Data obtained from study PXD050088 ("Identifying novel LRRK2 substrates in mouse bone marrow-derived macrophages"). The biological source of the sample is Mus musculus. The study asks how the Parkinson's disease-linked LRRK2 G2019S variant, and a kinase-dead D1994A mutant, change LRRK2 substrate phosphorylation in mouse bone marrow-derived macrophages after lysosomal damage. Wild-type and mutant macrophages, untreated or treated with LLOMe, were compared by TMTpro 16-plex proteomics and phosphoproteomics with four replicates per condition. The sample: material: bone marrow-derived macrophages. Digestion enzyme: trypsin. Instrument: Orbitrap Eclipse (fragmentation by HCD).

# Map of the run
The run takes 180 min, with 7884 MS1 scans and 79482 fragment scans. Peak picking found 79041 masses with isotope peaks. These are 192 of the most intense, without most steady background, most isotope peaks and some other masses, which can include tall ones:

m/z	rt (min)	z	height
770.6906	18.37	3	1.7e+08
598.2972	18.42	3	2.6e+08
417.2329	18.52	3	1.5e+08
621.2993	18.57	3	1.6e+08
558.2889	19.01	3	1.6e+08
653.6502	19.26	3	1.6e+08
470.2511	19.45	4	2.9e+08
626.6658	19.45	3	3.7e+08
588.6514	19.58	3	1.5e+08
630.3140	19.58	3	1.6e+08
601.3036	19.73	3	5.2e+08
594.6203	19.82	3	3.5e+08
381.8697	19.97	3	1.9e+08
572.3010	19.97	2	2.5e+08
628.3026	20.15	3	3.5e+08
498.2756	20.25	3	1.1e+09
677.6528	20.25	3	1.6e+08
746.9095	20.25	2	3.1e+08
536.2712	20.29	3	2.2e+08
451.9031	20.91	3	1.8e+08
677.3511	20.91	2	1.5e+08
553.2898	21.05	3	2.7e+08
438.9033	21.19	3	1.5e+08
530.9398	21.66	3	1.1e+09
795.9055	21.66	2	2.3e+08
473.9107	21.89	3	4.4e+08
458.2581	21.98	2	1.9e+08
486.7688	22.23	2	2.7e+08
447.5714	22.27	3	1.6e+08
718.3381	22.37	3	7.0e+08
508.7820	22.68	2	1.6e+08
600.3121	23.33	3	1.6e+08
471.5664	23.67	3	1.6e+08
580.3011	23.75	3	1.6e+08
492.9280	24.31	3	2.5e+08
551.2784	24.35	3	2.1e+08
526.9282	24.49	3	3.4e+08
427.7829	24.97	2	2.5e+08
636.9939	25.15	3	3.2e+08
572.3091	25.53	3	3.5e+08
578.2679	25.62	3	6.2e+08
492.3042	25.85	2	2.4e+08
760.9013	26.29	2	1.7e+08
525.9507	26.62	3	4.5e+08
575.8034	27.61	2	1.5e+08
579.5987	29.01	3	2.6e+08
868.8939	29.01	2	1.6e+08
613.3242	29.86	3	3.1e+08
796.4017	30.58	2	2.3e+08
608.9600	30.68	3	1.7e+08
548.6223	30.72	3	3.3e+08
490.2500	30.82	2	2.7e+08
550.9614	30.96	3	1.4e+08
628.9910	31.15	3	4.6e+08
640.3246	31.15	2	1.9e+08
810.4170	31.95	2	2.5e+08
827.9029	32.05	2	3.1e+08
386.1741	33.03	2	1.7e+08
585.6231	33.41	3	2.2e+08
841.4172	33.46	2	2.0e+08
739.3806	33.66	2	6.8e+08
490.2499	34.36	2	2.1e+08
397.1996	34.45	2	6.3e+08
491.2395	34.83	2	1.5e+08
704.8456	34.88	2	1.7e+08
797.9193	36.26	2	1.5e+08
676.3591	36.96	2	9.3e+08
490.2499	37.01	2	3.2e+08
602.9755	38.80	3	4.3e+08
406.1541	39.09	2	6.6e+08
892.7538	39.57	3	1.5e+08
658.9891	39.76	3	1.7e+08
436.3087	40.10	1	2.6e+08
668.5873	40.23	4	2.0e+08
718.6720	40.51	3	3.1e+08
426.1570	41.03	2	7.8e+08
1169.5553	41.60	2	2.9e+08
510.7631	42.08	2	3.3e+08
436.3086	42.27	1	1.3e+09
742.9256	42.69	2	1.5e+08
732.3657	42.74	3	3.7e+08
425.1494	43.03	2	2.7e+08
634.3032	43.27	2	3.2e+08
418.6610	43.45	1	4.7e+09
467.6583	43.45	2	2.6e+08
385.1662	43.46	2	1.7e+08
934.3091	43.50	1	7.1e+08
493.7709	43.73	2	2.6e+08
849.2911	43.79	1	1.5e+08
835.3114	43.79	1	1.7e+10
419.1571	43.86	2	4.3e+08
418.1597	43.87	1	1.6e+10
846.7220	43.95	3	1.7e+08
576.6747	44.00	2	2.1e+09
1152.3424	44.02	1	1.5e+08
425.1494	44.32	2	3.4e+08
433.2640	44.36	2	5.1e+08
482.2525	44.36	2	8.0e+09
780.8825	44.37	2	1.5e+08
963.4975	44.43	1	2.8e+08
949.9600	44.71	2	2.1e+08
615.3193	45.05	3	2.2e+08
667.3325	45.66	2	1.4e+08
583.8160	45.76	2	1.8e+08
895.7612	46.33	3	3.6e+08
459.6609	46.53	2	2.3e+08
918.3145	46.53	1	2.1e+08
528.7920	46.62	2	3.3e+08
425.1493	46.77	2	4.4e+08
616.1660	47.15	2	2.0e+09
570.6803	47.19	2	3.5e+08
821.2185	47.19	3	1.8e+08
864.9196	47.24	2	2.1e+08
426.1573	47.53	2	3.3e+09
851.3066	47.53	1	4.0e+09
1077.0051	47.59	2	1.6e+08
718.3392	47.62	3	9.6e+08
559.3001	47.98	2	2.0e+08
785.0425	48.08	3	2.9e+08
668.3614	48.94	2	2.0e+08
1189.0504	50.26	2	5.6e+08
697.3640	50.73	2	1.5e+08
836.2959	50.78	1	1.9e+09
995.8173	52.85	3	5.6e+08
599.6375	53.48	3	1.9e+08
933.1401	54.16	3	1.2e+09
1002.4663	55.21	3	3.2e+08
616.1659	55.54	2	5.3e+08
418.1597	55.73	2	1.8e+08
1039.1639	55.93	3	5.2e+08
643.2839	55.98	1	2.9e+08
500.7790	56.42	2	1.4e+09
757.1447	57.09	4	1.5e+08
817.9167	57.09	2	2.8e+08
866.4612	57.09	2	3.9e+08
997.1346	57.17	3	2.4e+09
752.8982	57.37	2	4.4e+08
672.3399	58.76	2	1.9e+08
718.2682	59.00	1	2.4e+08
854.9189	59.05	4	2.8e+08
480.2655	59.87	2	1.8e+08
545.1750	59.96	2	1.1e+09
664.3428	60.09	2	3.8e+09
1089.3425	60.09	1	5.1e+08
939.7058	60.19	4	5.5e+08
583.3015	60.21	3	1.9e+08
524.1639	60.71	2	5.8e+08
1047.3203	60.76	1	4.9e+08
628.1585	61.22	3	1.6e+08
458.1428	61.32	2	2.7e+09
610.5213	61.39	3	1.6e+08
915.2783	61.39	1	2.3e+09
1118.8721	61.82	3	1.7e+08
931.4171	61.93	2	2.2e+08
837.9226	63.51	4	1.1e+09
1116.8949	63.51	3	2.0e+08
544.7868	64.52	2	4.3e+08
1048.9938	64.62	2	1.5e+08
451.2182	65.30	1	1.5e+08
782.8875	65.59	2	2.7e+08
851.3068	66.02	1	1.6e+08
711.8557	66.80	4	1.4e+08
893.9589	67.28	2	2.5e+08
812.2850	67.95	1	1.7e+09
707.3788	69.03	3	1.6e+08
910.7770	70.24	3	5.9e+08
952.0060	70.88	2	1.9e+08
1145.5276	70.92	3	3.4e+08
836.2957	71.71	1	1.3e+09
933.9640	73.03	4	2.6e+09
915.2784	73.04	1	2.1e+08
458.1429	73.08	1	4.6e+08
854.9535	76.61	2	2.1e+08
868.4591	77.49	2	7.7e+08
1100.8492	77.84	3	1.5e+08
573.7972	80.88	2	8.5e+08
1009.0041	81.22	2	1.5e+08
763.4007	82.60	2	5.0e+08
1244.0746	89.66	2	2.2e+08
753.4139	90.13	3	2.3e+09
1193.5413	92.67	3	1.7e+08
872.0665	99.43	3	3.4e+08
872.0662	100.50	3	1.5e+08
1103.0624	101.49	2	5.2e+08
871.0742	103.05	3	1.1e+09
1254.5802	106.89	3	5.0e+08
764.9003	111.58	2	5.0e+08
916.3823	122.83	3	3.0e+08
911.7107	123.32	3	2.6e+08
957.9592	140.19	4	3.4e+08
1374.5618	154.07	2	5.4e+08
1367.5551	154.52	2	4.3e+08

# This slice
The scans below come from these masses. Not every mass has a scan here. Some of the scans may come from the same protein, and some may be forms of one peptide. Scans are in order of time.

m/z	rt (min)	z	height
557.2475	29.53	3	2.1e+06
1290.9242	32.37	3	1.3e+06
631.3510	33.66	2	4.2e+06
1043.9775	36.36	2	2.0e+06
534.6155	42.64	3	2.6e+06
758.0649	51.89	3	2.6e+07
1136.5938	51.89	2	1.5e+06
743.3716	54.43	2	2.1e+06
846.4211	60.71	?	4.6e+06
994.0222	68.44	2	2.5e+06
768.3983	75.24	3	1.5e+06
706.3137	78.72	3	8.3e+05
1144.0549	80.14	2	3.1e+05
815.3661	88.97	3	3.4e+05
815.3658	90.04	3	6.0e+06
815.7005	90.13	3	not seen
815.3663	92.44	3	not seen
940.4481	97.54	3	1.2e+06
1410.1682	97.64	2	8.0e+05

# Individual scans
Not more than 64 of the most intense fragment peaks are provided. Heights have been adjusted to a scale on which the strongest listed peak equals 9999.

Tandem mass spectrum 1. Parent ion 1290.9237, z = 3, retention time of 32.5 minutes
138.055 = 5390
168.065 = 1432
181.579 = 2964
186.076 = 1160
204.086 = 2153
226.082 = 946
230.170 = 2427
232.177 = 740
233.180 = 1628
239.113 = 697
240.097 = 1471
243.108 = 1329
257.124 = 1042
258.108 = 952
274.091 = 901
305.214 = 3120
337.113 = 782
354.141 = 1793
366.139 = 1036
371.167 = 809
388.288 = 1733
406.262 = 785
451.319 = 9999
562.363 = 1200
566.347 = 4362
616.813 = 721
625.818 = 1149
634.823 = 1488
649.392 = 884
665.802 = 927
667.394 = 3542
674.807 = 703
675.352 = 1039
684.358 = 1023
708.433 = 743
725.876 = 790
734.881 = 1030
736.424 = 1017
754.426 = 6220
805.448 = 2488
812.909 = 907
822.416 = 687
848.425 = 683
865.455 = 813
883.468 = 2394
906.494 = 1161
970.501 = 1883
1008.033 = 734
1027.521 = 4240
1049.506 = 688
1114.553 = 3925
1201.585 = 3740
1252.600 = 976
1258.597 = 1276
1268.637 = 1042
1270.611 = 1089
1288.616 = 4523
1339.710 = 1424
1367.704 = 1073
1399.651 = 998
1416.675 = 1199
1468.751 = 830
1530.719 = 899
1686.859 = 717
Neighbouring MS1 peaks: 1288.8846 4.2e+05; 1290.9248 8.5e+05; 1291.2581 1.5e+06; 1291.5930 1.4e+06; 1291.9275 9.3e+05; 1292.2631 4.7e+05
Best candidate: [TMTpro]-TRSSS[Phospho]TSSSTVTSSAGSEQQNQSSSGSESTDK[TMTpro]
Confidence: 25%
Not ruled out: [TMTpro]-TRSSSTSSS[Phospho]TVTSSAGSEQQNQSSSGSESTDK[TMTpro], probability 15%; [TMTpro]-TRSS[Phospho]STSSSTVTSSAGSEQQNQSSSGSESTDK[TMTpro], probability 15%; [TMTpro]-TRSSSTSS[Phospho]STVTSSAGSEQQNQSSSGSESTDK[TMTpro], probability 10%; none of these, probability 35%
The fragments leave the site open.
From: RING1 and YY1-binding protein (Rybp, Q8CCI5), if the peptide is right
Ions assigned for the first candidate: y1 451.32, y4 754.43, y10 1288.62, y2 566.35, y7 1027.52, y8 1114.55, y9 1201.59, y3 667.39, tag ion 305.21, b5-H3PO4 805.45, y5 883.47, y6 970.50, b10-H3PO4^2 634.82, int(EQ-H2O) 240.10, int(QN) 243.11, b2 562.36, y11 1416.68, b6-H3PO4 906.49, y10-H2O 1270.61, b11-H3PO4 1367.70, b10-H3PO4 1268.64, int(QQ) 257.12, b12-H3PO4^2 734.88, b11-H3PO4^2 684.36, b4 736.42, y11-NH3 1399.65, int(EQ) 258.11, y12 1530.72, b3 649.39, b12-H3PO4 1468.75, y5-H2O 865.46, int(QQN) 371.17, b1 406.26, a4 708.43, b10-H2O^2 674.81

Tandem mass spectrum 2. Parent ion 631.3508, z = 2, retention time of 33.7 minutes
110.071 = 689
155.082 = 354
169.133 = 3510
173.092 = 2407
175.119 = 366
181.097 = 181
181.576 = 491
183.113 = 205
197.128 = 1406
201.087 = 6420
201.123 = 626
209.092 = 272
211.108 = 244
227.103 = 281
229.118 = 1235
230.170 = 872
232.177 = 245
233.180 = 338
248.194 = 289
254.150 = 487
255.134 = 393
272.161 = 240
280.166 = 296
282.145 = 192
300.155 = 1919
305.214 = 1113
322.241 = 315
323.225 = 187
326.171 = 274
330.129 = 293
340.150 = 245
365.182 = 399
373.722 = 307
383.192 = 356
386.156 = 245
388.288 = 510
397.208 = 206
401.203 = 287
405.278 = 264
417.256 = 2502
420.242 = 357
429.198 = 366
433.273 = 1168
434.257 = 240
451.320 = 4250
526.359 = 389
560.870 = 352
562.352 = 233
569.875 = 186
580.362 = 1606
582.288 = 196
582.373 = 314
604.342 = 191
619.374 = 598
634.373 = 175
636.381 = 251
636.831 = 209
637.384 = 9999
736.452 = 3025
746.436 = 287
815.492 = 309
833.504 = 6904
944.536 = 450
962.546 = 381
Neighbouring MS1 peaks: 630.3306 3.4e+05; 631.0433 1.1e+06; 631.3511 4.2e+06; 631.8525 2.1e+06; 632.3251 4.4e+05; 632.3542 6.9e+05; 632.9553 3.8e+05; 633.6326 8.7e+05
Best candidate: no confident match

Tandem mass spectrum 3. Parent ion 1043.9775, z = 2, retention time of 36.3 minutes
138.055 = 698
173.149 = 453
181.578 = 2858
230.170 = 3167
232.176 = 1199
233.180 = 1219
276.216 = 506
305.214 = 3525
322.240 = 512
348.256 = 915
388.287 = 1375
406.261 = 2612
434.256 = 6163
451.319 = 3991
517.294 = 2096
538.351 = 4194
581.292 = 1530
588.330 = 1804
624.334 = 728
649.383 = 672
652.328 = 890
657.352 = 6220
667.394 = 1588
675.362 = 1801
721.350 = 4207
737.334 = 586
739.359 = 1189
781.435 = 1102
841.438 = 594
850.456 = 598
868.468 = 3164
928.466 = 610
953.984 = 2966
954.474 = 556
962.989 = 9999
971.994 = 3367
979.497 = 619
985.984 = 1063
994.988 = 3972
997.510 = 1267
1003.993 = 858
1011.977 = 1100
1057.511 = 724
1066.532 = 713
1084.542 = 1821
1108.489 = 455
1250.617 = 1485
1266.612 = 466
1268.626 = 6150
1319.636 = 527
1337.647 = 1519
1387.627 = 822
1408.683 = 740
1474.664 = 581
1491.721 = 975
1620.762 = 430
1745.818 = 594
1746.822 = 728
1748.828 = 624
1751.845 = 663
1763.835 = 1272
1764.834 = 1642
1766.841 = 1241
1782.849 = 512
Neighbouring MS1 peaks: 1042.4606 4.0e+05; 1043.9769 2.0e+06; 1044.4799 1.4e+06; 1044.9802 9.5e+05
Best candidate: [TMTpro]-EM[Oxidation]AS[Phospho]PSSESNESK[TMTpro]
Confidence: 85%
Not ruled out: [TMTpro]-EM[Oxidation]ASPS[Phospho]SESNESK[TMTpro], probability 10%
The fragments leave the site open.
From: SEC23-interacting protein (Sec23ip, Q6NZC7)
Ions assigned for the first candidate: b1 434.26, y9 1268.63, b4-H3PO4 721.35, y2 538.35, y1 451.32, prec-H3PO4^2 994.99, tag ion 305.21, y5 868.47, a1 406.26, b2-CH4SO 517.29, y7 1084.54, b3-CH4SO 588.33, y3 667.39, b2 581.29, y10-H3PO4 1337.65, y9-H2O 1250.62, y6 997.51, y4 781.44, prec-CH4SO^2 1011.98, b3 652.33, y11-H3PO4 1408.68, a3 624.33, y7-H2O 1066.53, y3-H2O 649.38, y6-H2O 979.50, y5-H2O 850.46

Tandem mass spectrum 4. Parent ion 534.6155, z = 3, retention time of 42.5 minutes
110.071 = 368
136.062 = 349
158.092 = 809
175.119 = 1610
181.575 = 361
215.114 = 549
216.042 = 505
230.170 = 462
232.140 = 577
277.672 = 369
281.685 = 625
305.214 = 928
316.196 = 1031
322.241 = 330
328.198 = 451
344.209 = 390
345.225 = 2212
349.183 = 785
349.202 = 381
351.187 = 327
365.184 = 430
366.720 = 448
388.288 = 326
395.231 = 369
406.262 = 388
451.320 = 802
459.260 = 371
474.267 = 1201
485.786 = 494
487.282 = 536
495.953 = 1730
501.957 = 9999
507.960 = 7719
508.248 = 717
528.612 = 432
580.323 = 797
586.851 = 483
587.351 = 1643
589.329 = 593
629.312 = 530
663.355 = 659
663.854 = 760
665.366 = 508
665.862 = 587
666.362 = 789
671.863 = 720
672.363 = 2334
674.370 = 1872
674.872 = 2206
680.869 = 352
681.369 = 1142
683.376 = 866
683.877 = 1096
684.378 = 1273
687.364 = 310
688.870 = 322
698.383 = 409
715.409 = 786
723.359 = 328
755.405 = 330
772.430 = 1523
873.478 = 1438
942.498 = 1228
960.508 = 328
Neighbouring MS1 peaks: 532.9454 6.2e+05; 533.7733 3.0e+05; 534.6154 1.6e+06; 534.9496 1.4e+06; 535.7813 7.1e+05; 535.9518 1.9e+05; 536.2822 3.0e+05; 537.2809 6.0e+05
Best candidate: [TMTpro]-TRS[Phospho]TGQLELGR
Confidence: 95%
From: Arf-GAP with GTPase, ANK repeat and PH domain-containing protein 1 (Agap1, E9Q3K3)
Ions assigned: prec-H3PO4^3 501.96, y3 345.23, y5 587.35, y1 175.12, y7 772.43, y8 873.48, y9-H3PO4 942.50, y4 474.27, b3-H3PO4^2 316.20, tag ion 305.21, y1-NH3 158.09, b8-H3PO4^2 580.32, y6 715.41, b6^2 508.25, b2^2 281.69, y2 232.14, y2-NH3 215.11, b8^2 629.31, y3-NH3 328.20, b4-H3PO4^2 366.72, prec-H2O^3 528.61, b3^2 365.18, y6-NH3 698.38, b1 406.26, y6-H2O^2 349.20, b6-H3PO4^2 459.26, b5-H3PO4^2 395.23, y7-NH3 755.41

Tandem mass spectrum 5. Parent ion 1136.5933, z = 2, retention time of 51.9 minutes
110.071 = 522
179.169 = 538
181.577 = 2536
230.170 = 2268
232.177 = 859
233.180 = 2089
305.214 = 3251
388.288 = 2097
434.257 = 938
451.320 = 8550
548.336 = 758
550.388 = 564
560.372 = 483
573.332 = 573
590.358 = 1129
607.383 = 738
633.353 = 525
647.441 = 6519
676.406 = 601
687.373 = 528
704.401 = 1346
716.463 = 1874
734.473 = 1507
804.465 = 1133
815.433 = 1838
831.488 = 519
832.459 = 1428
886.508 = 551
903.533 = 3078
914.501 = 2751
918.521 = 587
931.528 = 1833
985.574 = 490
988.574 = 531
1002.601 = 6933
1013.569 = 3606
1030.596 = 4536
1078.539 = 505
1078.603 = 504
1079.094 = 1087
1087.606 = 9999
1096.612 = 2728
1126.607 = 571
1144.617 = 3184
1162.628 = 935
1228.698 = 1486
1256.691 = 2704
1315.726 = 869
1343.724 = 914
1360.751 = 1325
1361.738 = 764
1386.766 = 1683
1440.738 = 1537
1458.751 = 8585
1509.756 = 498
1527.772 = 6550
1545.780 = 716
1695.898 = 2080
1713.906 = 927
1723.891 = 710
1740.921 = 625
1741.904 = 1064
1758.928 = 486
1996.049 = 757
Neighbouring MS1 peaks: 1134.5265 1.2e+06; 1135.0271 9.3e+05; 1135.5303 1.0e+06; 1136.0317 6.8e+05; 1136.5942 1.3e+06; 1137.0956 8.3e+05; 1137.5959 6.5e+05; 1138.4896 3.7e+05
Best candidate: [TMTpro]-ERNQVVPESDS[Phospho]PVK[TMTpro]
Confidence: 99%
From: DNA ligase 1 (Lig1, P37913)
Ions assigned: prec-H3PO4^2 1087.61, b10 1458.75, y1 451.32, a6 1002.60, b11-H3PO4 1527.77, y3 647.44, b6 1030.60, b6-NH3 1013.57, tag ion 305.21, y8-H3PO4 1144.62, a5 903.53, b5-NH3 914.50, b8 1256.69, y4-H3PO4 716.46, b4-NH3 815.43, b5 931.53, y10 1440.74, a8 1228.70, b4 832.46, b3 704.40, a4 804.47, b2 590.36, b1 434.26, b9 1343.72, a9 1315.73, b13-H3PO4 1723.89, a3 676.41, y6-H3PO4 918.52, b2-NH3 573.33, y2 550.39, b3-NH3 687.37, y5-H3PO4 831.49

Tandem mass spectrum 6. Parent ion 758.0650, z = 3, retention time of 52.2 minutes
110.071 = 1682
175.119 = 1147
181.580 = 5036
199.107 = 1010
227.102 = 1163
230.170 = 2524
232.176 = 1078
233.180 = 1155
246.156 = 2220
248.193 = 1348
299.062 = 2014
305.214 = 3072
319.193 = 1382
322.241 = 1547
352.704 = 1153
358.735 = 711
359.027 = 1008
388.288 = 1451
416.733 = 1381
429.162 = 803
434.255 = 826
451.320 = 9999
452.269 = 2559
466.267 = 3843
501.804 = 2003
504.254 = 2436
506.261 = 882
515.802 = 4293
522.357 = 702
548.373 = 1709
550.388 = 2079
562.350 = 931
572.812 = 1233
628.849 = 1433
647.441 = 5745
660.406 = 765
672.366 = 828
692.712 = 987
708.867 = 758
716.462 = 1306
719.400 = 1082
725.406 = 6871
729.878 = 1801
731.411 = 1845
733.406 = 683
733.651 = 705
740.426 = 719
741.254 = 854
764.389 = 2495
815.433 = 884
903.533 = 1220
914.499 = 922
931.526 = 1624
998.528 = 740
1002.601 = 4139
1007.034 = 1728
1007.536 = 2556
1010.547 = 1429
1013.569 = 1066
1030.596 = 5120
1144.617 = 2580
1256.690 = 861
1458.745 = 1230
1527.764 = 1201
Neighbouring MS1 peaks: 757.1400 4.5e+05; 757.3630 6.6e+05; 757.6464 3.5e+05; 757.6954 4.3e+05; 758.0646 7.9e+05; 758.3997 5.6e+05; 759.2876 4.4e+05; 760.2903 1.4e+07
Same neutral mass as scan 5, at another charge and at about the same time. Shared peaks include scan 5's b1, b5, b6, b8, b10, y1, y2 and y3.
Best candidate: [TMTpro]-ERNQVVPESDS[Phospho]PVK[TMTpro]
Confidence: 99%
From: DNA ligase 1 (Lig1, P37913)
Ions assigned: y1 451.32, prec-H3PO4^3 725.41, y3 647.44, b6 1030.60, b6^2 515.80, a6 1002.60, b5^2 466.27, tag ion 305.21, y8-H3PO4 1144.62, b11-H3PO4^2 764.39, y2 550.39, b10^2 729.88, b5 931.53, b8^2 628.85, b4^2 416.73, y4-H3PO4 716.46, y8-H3PO4^2 572.81, b10 1458.75, a5 903.53, b11-H3PO4 1527.76, int(PE) 227.10, b3^2 352.70, b6-NH3 1013.57, int(PE-CO) 199.11, b5-NH3 914.50, b4-NH3 815.43, b8 1256.69, b9^2 672.37, b1 434.26, int(PESD) 429.16, y4-H3PO4^2 358.74

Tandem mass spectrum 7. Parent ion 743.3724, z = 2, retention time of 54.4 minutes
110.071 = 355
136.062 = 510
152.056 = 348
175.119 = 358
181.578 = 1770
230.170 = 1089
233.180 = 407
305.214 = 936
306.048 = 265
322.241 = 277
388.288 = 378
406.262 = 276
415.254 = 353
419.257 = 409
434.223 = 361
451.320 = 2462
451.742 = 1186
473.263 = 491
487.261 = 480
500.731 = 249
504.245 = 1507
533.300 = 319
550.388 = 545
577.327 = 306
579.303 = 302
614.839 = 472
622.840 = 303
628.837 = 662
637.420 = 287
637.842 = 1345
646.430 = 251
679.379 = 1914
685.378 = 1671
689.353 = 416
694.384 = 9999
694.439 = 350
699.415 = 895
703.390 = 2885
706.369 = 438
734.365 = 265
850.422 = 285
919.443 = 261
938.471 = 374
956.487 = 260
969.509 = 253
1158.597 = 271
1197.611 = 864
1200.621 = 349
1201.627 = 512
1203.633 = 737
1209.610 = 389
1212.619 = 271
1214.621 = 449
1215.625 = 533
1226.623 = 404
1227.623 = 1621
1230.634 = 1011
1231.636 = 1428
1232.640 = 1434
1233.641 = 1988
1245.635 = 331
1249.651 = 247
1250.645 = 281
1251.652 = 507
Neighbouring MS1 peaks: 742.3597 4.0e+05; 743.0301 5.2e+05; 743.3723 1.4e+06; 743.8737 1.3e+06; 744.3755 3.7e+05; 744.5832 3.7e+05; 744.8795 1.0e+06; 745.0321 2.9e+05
Best candidate: [TMTpro]-NNSS[Phospho]GRAPSVI
Confidence: 70%
Not ruled out: [TMTpro]-NNS[Phospho]SGRAPSVI, probability 30%
The fragments leave the site open.
From: Arf-GAP with GTPase, ANK repeat and PH domain-containing protein 1 (Agap1, E9Q3K3)
Ions assigned for the first candidate: prec-H3PO4^2 694.38, b6-H3PO4^2 451.74, tag ion 305.21, y7 699.42, b10-H3PO4^2 628.84, b7-H3PO4^2 487.26, b4-H3PO4 689.35, b1 419.26, y4 415.25, b2 533.30, b9-H3PO4^2 579.30, prec-H2O^2 734.37, y10-H3PO4 969.51, b6^2 500.73

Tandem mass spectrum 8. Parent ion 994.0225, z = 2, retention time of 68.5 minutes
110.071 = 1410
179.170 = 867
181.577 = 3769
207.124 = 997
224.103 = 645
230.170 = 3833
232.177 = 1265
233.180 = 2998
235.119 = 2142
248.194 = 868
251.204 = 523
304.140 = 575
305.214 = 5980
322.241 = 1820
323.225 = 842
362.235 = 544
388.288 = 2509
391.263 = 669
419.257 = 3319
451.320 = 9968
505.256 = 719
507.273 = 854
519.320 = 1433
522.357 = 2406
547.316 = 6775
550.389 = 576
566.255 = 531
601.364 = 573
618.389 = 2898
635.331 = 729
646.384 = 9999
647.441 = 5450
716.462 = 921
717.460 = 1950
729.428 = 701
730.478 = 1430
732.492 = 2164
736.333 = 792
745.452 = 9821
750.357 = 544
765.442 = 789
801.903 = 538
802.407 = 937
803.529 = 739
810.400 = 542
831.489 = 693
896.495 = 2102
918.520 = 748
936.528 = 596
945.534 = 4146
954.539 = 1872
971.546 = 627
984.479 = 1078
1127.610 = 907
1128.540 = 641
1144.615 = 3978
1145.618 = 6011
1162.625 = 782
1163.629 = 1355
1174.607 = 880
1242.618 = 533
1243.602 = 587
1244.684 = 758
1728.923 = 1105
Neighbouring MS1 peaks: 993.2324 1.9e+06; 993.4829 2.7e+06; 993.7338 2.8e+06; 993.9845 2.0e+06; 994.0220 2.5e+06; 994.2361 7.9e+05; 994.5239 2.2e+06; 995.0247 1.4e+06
Against scan 5, the neutral mass is about 285.14 Da lighter. Shared peaks include scan 5's y1, y2 and y3. Shifted by that mass: that scan's b3 to 419.26 (b1 here), b4 to 547.32 (b2 here), b5 to 646.38 (b3 here), b6 to 745.45 (b4 here), b8 to 971.55 (b6 here).
Best candidate: [TMTpro]-NQVVPESDS[Phospho]PVK[TMTpro]
Confidence: 98%
From: DNA ligase 1 (Lig1, P37913)
Ions assigned: b3 646.38, y1 451.32, b4 745.45, b2 547.32, tag ion 305.21, y3 647.44, y8-H3PO4 1144.62, b1 419.26, a3 618.39, a4 717.46, a2 519.32, y4-H3PO4 716.46, y6-H3PO4 918.52, y5-H3PO4 831.49, a1 391.26, b6 971.55, y2 550.39

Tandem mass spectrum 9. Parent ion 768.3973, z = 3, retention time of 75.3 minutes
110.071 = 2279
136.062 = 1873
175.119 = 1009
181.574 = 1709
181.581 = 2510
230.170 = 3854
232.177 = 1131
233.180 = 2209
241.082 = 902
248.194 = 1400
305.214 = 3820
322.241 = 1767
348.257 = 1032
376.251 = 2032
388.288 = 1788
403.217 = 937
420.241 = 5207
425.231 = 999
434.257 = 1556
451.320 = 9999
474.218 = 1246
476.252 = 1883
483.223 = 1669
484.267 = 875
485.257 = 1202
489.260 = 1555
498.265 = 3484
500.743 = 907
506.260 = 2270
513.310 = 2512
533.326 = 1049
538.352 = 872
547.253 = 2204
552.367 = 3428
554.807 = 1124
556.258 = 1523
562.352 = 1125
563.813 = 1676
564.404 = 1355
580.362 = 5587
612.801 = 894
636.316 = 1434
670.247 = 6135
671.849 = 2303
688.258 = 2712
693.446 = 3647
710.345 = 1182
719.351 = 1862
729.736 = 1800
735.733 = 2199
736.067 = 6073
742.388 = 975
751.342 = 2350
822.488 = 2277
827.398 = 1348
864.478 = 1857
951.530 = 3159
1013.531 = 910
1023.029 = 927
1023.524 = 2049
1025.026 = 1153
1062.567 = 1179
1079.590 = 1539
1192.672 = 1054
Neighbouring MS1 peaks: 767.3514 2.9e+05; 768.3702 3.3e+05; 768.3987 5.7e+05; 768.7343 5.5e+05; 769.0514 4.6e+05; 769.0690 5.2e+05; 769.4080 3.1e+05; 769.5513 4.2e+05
Best candidate: [TMTpro]-AHTS[Phospho]TTQLQEELEK[TMTpro]
Confidence: 35%
Not ruled out: [TMTpro]-AHT[Phospho]STTQLQEELEK[TMTpro], probability 35%; [TMTpro]-AHTST[Phospho]TQLQEELEK[TMTpro], probability 20%; [TMTpro]-AHTSTT[Phospho]QLQEELEK[TMTpro], probability 5%
The fragments leave the site open.
From: SEC23-interacting protein (Sec23ip, Q6NZC7)
Ions assigned for the first candidate: y1 451.32, y2 580.36, tag ion 305.21, y3 693.45, y5 951.53, b2 513.31, H immonium 110.07, y4 822.49, b7-H2O^2 547.25, prec-H3PO4^3 735.73, b1 376.25, b8-H3PO4^2 563.81, b6-H2O^2 483.22, y6 1079.59, b7^2 556.26, y6-NH3 1062.57, y2-H2O 562.35, y7 1192.67, a1 348.26, b7-H3PO4 1013.53, b8^2 612.80

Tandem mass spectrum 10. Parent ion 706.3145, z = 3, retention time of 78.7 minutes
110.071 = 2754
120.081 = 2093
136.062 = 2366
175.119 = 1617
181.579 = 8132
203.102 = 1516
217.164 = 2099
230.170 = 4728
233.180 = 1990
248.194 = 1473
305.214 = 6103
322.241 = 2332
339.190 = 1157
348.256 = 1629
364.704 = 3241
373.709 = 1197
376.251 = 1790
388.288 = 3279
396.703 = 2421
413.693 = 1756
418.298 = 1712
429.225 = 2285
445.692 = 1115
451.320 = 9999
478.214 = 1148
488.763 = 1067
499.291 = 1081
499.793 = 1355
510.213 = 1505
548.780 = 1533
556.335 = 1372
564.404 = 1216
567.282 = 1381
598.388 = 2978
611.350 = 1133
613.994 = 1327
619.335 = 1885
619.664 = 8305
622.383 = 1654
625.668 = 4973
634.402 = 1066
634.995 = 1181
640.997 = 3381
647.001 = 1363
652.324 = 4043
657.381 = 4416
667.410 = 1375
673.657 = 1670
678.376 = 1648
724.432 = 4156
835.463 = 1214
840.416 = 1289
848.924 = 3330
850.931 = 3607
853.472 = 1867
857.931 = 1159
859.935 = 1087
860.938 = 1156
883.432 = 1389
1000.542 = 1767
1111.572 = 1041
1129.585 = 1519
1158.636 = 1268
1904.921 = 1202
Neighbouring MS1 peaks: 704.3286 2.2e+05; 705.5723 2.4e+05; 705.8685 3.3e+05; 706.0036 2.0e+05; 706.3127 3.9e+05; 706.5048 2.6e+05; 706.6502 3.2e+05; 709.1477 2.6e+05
Best candidate: [TMTpro]-RM[Oxidation]S[Phospho]DEFEGS[Phospho]FK[TMTpro]
Confidence: 99%
From: Bcl2-associated agonist of cell death (Bad, Q61337)
Ions assigned: y1 451.32, tag ion 305.21, y4-H3PO4 724.43, y2 598.39, b4-H3PO4^2 396.70, F immonium 120.08, y5-H3PO4 853.47, y6-H3PO4 1000.54, prec-H3PO4^3 673.66, y7-H3PO4 1129.59, b5^2 510.21, y3-H3PO4 667.41, b3-H3PO4^2 339.19, b4^2 445.69

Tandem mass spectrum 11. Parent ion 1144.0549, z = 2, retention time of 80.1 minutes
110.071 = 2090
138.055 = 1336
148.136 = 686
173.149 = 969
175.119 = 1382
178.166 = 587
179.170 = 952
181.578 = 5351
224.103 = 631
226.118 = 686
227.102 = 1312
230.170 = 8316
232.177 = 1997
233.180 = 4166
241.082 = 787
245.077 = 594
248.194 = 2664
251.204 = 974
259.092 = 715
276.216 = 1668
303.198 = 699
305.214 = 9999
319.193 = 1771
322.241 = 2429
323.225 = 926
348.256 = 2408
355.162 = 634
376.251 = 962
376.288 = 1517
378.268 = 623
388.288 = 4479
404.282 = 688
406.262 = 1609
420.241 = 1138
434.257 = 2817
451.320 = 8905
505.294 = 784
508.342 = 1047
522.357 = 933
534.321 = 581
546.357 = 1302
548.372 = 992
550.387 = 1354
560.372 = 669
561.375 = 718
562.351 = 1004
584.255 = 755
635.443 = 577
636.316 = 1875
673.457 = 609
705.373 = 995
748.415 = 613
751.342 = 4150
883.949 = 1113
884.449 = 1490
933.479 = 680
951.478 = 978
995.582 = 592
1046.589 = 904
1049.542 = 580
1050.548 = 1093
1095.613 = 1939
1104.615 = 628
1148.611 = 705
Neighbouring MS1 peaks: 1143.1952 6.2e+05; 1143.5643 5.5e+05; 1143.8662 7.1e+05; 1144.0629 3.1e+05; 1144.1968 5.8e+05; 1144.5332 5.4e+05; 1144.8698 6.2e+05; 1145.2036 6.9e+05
Best candidate: [TMTpro]-TQGS[Phospho]SM[Oxidation]SVDLESDVK[TMTpro]
Confidence: 40%
Not ruled out: [TMTpro]-TQGSS[Phospho]M[Oxidation]SVDLESDVK[TMTpro], probability 25%; [TMTpro]-TQGSSM[Oxidation]SVDLES[Phospho]DVK[TMTpro], probability 15%; [TMTpro]-TQGSSM[Oxidation]S[Phospho]VDLESDVK[TMTpro], probability 10%
The fragments leave the site open.
From: DNA topoisomerase 2-alpha (Top2a, Q8CCE5)
Ions assigned for the first candidate: tag ion 305.21, y1 451.32, b1 406.26, y2 550.39, a1 378.27, b2 534.32

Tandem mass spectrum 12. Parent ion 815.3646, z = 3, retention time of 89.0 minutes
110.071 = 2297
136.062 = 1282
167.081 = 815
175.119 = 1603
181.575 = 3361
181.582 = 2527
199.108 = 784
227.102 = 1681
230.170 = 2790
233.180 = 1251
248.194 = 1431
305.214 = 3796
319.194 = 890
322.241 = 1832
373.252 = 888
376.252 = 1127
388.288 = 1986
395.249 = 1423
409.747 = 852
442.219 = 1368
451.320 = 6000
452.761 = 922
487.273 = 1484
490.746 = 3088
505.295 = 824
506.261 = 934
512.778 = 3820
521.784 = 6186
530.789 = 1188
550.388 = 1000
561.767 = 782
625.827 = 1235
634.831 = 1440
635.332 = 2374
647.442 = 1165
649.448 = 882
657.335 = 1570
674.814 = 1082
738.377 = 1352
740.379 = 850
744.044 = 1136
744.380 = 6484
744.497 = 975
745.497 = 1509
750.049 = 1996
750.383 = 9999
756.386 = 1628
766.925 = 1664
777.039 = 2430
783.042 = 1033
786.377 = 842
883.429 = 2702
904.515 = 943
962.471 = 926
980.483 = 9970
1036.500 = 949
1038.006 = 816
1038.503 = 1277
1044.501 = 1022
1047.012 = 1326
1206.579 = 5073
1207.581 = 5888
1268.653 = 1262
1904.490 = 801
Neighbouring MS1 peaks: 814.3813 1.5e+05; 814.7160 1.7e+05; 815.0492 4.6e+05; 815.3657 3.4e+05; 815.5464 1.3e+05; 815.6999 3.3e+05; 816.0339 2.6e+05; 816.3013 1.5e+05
Best candidate: [TMTpro]-RPTSASS[Phospho]S[Phospho]PEPPEFSTFR
Confidence: 90%
From: Protein HIDE1 (Hide1, Q75VT8)
Ions assigned: y8 980.48, y10 iso1 1207.58, y10 1206.58, tag ion 305.21, y8^2 490.75, y7 883.43, y1 175.12, y5 657.34, b7-H3PO4^2 487.27, y7^2 442.22, b6 904.52, y8-H2O 962.47, b6^2 452.76, y6 786.38

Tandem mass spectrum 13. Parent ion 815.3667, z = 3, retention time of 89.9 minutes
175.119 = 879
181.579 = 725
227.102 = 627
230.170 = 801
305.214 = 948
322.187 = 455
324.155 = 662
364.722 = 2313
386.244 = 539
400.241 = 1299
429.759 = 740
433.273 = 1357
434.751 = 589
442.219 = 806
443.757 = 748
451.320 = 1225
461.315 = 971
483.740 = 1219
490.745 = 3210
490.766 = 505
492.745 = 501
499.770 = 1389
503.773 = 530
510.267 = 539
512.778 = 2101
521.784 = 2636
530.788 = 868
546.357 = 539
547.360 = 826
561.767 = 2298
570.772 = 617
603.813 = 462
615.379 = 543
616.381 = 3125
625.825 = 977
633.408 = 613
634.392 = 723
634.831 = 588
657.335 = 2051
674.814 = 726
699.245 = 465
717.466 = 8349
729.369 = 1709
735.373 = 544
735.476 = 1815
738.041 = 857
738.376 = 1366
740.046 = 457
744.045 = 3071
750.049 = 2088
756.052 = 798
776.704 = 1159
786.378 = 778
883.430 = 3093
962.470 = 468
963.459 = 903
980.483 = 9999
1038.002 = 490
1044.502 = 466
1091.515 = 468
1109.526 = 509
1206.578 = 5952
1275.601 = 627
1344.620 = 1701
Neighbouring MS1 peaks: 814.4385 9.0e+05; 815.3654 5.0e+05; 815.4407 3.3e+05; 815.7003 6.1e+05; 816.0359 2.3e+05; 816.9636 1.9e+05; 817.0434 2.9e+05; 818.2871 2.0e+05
Same precursor as scan 12. A modification may sit on another residue here, which would move the fragments between the two sites. Recurring here: that scan's y1, y5, y6, y7, y7^2, y8, y8^2 and y10.
Best candidate: [TMTpro]-RPTS[Phospho]ASSS[Phospho]PEPPEFSTFR
Confidence: 80%
Not ruled out: [TMTpro]-RPT[Phospho]SASSS[Phospho]PEPPEFSTFR, probability 10%; [TMTpro]-RPTS[Phospho]ASS[Phospho]SPEPPEFSTFR, probability 5%
The fragments leave the site open.
From: Protein HIDE1 (Hide1, Q75VT8)
Ions assigned for the first candidate: y8 980.48, y10 1206.58, y8^2 490.75, y7 883.43, b4-H3PO4^2 364.72, y5 657.34, b5-H3PO4^2 400.24, b6-H2O^2 483.74, b1 461.32, tag ion 305.21, y8-NH3 963.46, y1 175.12, y7^2 442.22, y6 786.38, b6-H3PO4^2 443.76, int(PEP) 324.16, int(PE) 227.10, y11-H3PO4 1275.60, b8-H3PO4^2 570.77, y4 510.27, y9 1109.53, b6^2 492.75, y8-H2O 962.47, y9-H2O 1091.52, y2 322.19

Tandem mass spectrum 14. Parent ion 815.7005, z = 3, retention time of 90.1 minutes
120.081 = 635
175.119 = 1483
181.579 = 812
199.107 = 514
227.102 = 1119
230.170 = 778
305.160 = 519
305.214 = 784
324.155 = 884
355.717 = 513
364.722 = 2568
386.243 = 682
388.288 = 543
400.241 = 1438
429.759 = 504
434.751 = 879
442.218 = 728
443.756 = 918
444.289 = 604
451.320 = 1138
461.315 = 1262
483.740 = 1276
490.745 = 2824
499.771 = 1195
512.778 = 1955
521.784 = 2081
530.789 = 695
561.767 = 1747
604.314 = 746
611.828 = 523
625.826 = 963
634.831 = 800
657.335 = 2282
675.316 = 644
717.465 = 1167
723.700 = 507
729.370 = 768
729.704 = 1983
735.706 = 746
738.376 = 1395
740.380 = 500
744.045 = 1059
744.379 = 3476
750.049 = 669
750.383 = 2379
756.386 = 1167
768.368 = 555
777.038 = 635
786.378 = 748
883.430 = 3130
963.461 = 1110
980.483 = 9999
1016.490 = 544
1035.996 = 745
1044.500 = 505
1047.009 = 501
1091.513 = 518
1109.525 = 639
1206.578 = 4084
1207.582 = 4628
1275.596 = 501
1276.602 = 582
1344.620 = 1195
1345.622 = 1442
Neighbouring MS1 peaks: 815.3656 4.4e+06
Best candidate: [TMTpro]-RPTS[Phospho]ASSS[Phospho]PEPPEFSTFR isolated at M+1
Confidence: 65%
Not ruled out: [TMTpro]-RPTS[Phospho]AS[Phospho]SSPEPPEFSTFR isolated at M+1, probability 15%; [TMTpro]-RPT[Phospho]SASSS[Phospho]PEPPEFSTFR isolated at M+1, probability 10%; [TMTpro]-RPTS[Phospho]ASS[Phospho]SPEPPEFSTFR isolated at M+1, probability 5%
The fragments leave the site open.
From: Protein HIDE1 (Hide1, Q75VT8)
Ions assigned for the first candidate: y8 980.48, y10 iso1 1207.58, y10 1206.58, y7 883.43, y8^2 490.75, b4-H3PO4^2 364.72, y5 657.34, y1 175.12, b5-H3PO4^2 400.24, b6-H2O^2 483.74, b1 461.32, int(PE) 227.10, y8-NH3 963.46, b6-H3PO4^2 443.76, int(PEP) 324.16, tag ion 305.21, y6 786.38, y7^2 442.22, y9 1109.53, F immonium 120.08, y11-H3PO4 iso1 1276.60, y6-H2O 768.37, y2-NH3 305.16, y9-H2O 1091.51, int(PT) 199.11, y11-H3PO4 1275.60

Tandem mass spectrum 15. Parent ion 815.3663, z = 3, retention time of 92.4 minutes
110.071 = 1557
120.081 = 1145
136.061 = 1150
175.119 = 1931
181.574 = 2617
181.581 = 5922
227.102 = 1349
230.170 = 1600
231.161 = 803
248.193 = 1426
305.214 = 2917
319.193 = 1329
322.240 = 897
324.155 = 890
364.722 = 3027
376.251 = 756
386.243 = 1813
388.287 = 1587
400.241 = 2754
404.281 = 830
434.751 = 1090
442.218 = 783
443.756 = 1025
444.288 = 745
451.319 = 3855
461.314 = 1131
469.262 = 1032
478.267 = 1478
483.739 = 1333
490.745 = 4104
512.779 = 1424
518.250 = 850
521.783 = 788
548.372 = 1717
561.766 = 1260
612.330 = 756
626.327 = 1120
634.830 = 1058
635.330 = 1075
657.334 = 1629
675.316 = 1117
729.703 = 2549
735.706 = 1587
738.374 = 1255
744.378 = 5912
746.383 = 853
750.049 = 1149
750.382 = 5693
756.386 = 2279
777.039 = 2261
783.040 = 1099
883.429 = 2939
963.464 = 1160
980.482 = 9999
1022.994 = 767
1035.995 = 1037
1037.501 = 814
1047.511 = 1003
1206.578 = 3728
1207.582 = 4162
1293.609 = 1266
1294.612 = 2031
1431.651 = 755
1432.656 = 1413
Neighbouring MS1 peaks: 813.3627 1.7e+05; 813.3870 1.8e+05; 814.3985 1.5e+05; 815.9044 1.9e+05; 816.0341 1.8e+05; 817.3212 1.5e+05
Best candidate: [TMTpro]-RPTS[Phospho]AS[Phospho]SSPEPPEFSTFR
Confidence: 35%
Not ruled out: [TMTpro]-RPTS[Phospho]ASS[Phospho]SPEPPEFSTFR, probability 35%; [TMTpro]-RPTS[Phospho]ASSS[Phospho]PEPPEFSTFR, probability 10%; [TMTpro]-RPT[Phospho]SAS[Phospho]SSPEPPEFSTFR, probability 5%
The fragments leave the site open.
From: Protein HIDE1 (Hide1, Q75VT8)
Ions assigned for the first candidate: y8 980.48, y10 iso1 1207.58, y8^2 490.75, y10 1206.58, b4-H3PO4^2 364.72, y7 883.43, tag ion 305.21, b5-H3PO4^2 400.24, y1 175.12, y5 657.33, b6-H3PO4^2 483.74, y11 1293.61, y8-NH3 963.46, F immonium 120.08, b1 461.31, int(PEP) 324.16, b1^2 231.16, y7^2 442.22

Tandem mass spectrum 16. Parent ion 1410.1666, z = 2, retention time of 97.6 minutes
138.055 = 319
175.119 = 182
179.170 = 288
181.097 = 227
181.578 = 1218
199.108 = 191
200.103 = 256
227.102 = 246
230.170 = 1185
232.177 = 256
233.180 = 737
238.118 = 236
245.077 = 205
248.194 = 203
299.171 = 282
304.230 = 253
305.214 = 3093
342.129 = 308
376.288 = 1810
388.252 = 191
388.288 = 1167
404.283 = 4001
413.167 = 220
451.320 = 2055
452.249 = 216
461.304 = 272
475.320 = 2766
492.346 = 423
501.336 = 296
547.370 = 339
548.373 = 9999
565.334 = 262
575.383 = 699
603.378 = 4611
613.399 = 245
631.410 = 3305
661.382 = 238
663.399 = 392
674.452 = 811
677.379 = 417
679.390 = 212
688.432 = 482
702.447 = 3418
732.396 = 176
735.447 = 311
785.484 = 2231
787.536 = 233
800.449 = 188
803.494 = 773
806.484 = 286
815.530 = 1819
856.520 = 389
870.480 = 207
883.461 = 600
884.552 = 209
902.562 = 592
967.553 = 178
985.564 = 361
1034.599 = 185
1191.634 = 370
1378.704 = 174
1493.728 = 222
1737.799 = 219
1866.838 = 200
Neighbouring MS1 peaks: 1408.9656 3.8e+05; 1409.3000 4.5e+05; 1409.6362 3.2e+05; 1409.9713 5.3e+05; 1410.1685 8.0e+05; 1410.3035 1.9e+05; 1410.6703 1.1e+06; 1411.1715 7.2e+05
Best candidate: [TMTpro]-VAQVLSC[Carbamidomethyl]EGEDEDEAPGT[Phospho]PK[TMTpro]
Confidence: 99%
From: DNA ligase 1 (Lig1, P37913)
Ions assigned: y2 548.37, b3 603.38, b1 404.28, b4 702.45, y3-H3PO4 631.41, tag ion 305.21, b2 475.32, y5-H3PO4 785.48, y1 451.32, b5 815.53, a1 376.29, a4 674.45, a3 575.38, y5 883.46, b6 902.56, y4-H3PO4 688.43, y6-H3PO4 856.52, b8 1191.63, y7-H3PO4 985.56, int(AQV) 299.17, int(AQ) 200.10, a5 787.54, int(DEAP) 413.17, b6-H2O 884.55, int(ED) 245.08

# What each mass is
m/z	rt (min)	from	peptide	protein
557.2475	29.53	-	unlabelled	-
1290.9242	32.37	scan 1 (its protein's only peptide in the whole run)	[TMTpro]-TRSSS[Phospho]TSSSTVTSSAGSEQQNQSSSGSESTDK[TMTpro] (only a guess)	Rybp, if the peptide is right (rests on one peptide)
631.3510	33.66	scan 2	unlabelled	-
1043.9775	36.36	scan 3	[TMTpro]-EM[Oxidation]AS[Phospho]PSSESNESK[TMTpro] (site uncertain)	Sec23ip
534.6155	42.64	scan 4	[TMTpro]-TRS[Phospho]TGQLELGR	Agap1
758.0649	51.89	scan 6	[TMTpro]-ERNQVVPESDS[Phospho]PVK[TMTpro]	Lig1
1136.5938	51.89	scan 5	[TMTpro]-ERNQVVPESDS[Phospho]PVK[TMTpro]	Lig1
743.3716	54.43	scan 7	[TMTpro]-NNSS[Phospho]GRAPSVI (site uncertain)	Agap1
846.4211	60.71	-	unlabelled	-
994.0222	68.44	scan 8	[TMTpro]-NQVVPESDS[Phospho]PVK[TMTpro]	Lig1
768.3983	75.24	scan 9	[TMTpro]-AHTS[Phospho]TTQLQEELEK[TMTpro] (site uncertain)	Sec23ip
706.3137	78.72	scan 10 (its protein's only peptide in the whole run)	[TMTpro]-RM[Oxidation]S[Phospho]DEFEGS[Phospho]FK[TMTpro]	Bad (rests on one peptide)
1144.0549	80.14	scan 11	[TMTpro]-TQGS[Phospho]SM[Oxidation]SVDLESDVK[TMTpro] (site uncertain)	Top2a
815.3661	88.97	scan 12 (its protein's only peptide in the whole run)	[TMTpro]-RPTSASS[Phospho]S[Phospho]PEPPEFSTFR	Hide1 (rests on one peptide)
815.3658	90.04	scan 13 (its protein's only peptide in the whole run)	[TMTpro]-RPTS[Phospho]ASSS[Phospho]PEPPEFSTFR (site uncertain)	Hide1 (rests on one peptide)
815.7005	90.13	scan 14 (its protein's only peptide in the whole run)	[TMTpro]-RPTS[Phospho]ASSS[Phospho]PEPPEFSTFR isolated at M+1 (site uncertain)	Hide1 (rests on one peptide)
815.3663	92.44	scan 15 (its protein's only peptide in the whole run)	[TMTpro]-RPTS[Phospho]AS[Phospho]SSPEPPEFSTFR (site uncertain)	Hide1 (rests on one peptide)
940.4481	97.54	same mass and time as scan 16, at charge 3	[TMTpro]-VAQVLSC[Carbamidomethyl]EGEDEDEAPGT[Phospho]PK[TMTpro]	Lig1
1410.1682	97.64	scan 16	[TMTpro]-VAQVLSC[Carbamidomethyl]EGEDEDEAPGT[Phospho]PK[TMTpro]	Lig1

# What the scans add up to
- Scans 3 and 9: 2 peptides of SEC23-interacting protein (Sec23ip, Q6NZC7). These scans cover residues 732-744 and 889-902 of its 998 residues.
- Scans 4 and 7: 2 peptides of Arf-GAP with GTPase, ANK repeat and PH domain-containing protein 1 (Agap1, E9Q3K3). These scans cover residues 90-100 and 1046-1056 of its 1056 residues.
- Scans 5, 6, 8 and 16: 3 peptides of DNA ligase 1 (Lig1, P37913). These scans cover residues 41-54 and 60-79 of its 916 residues.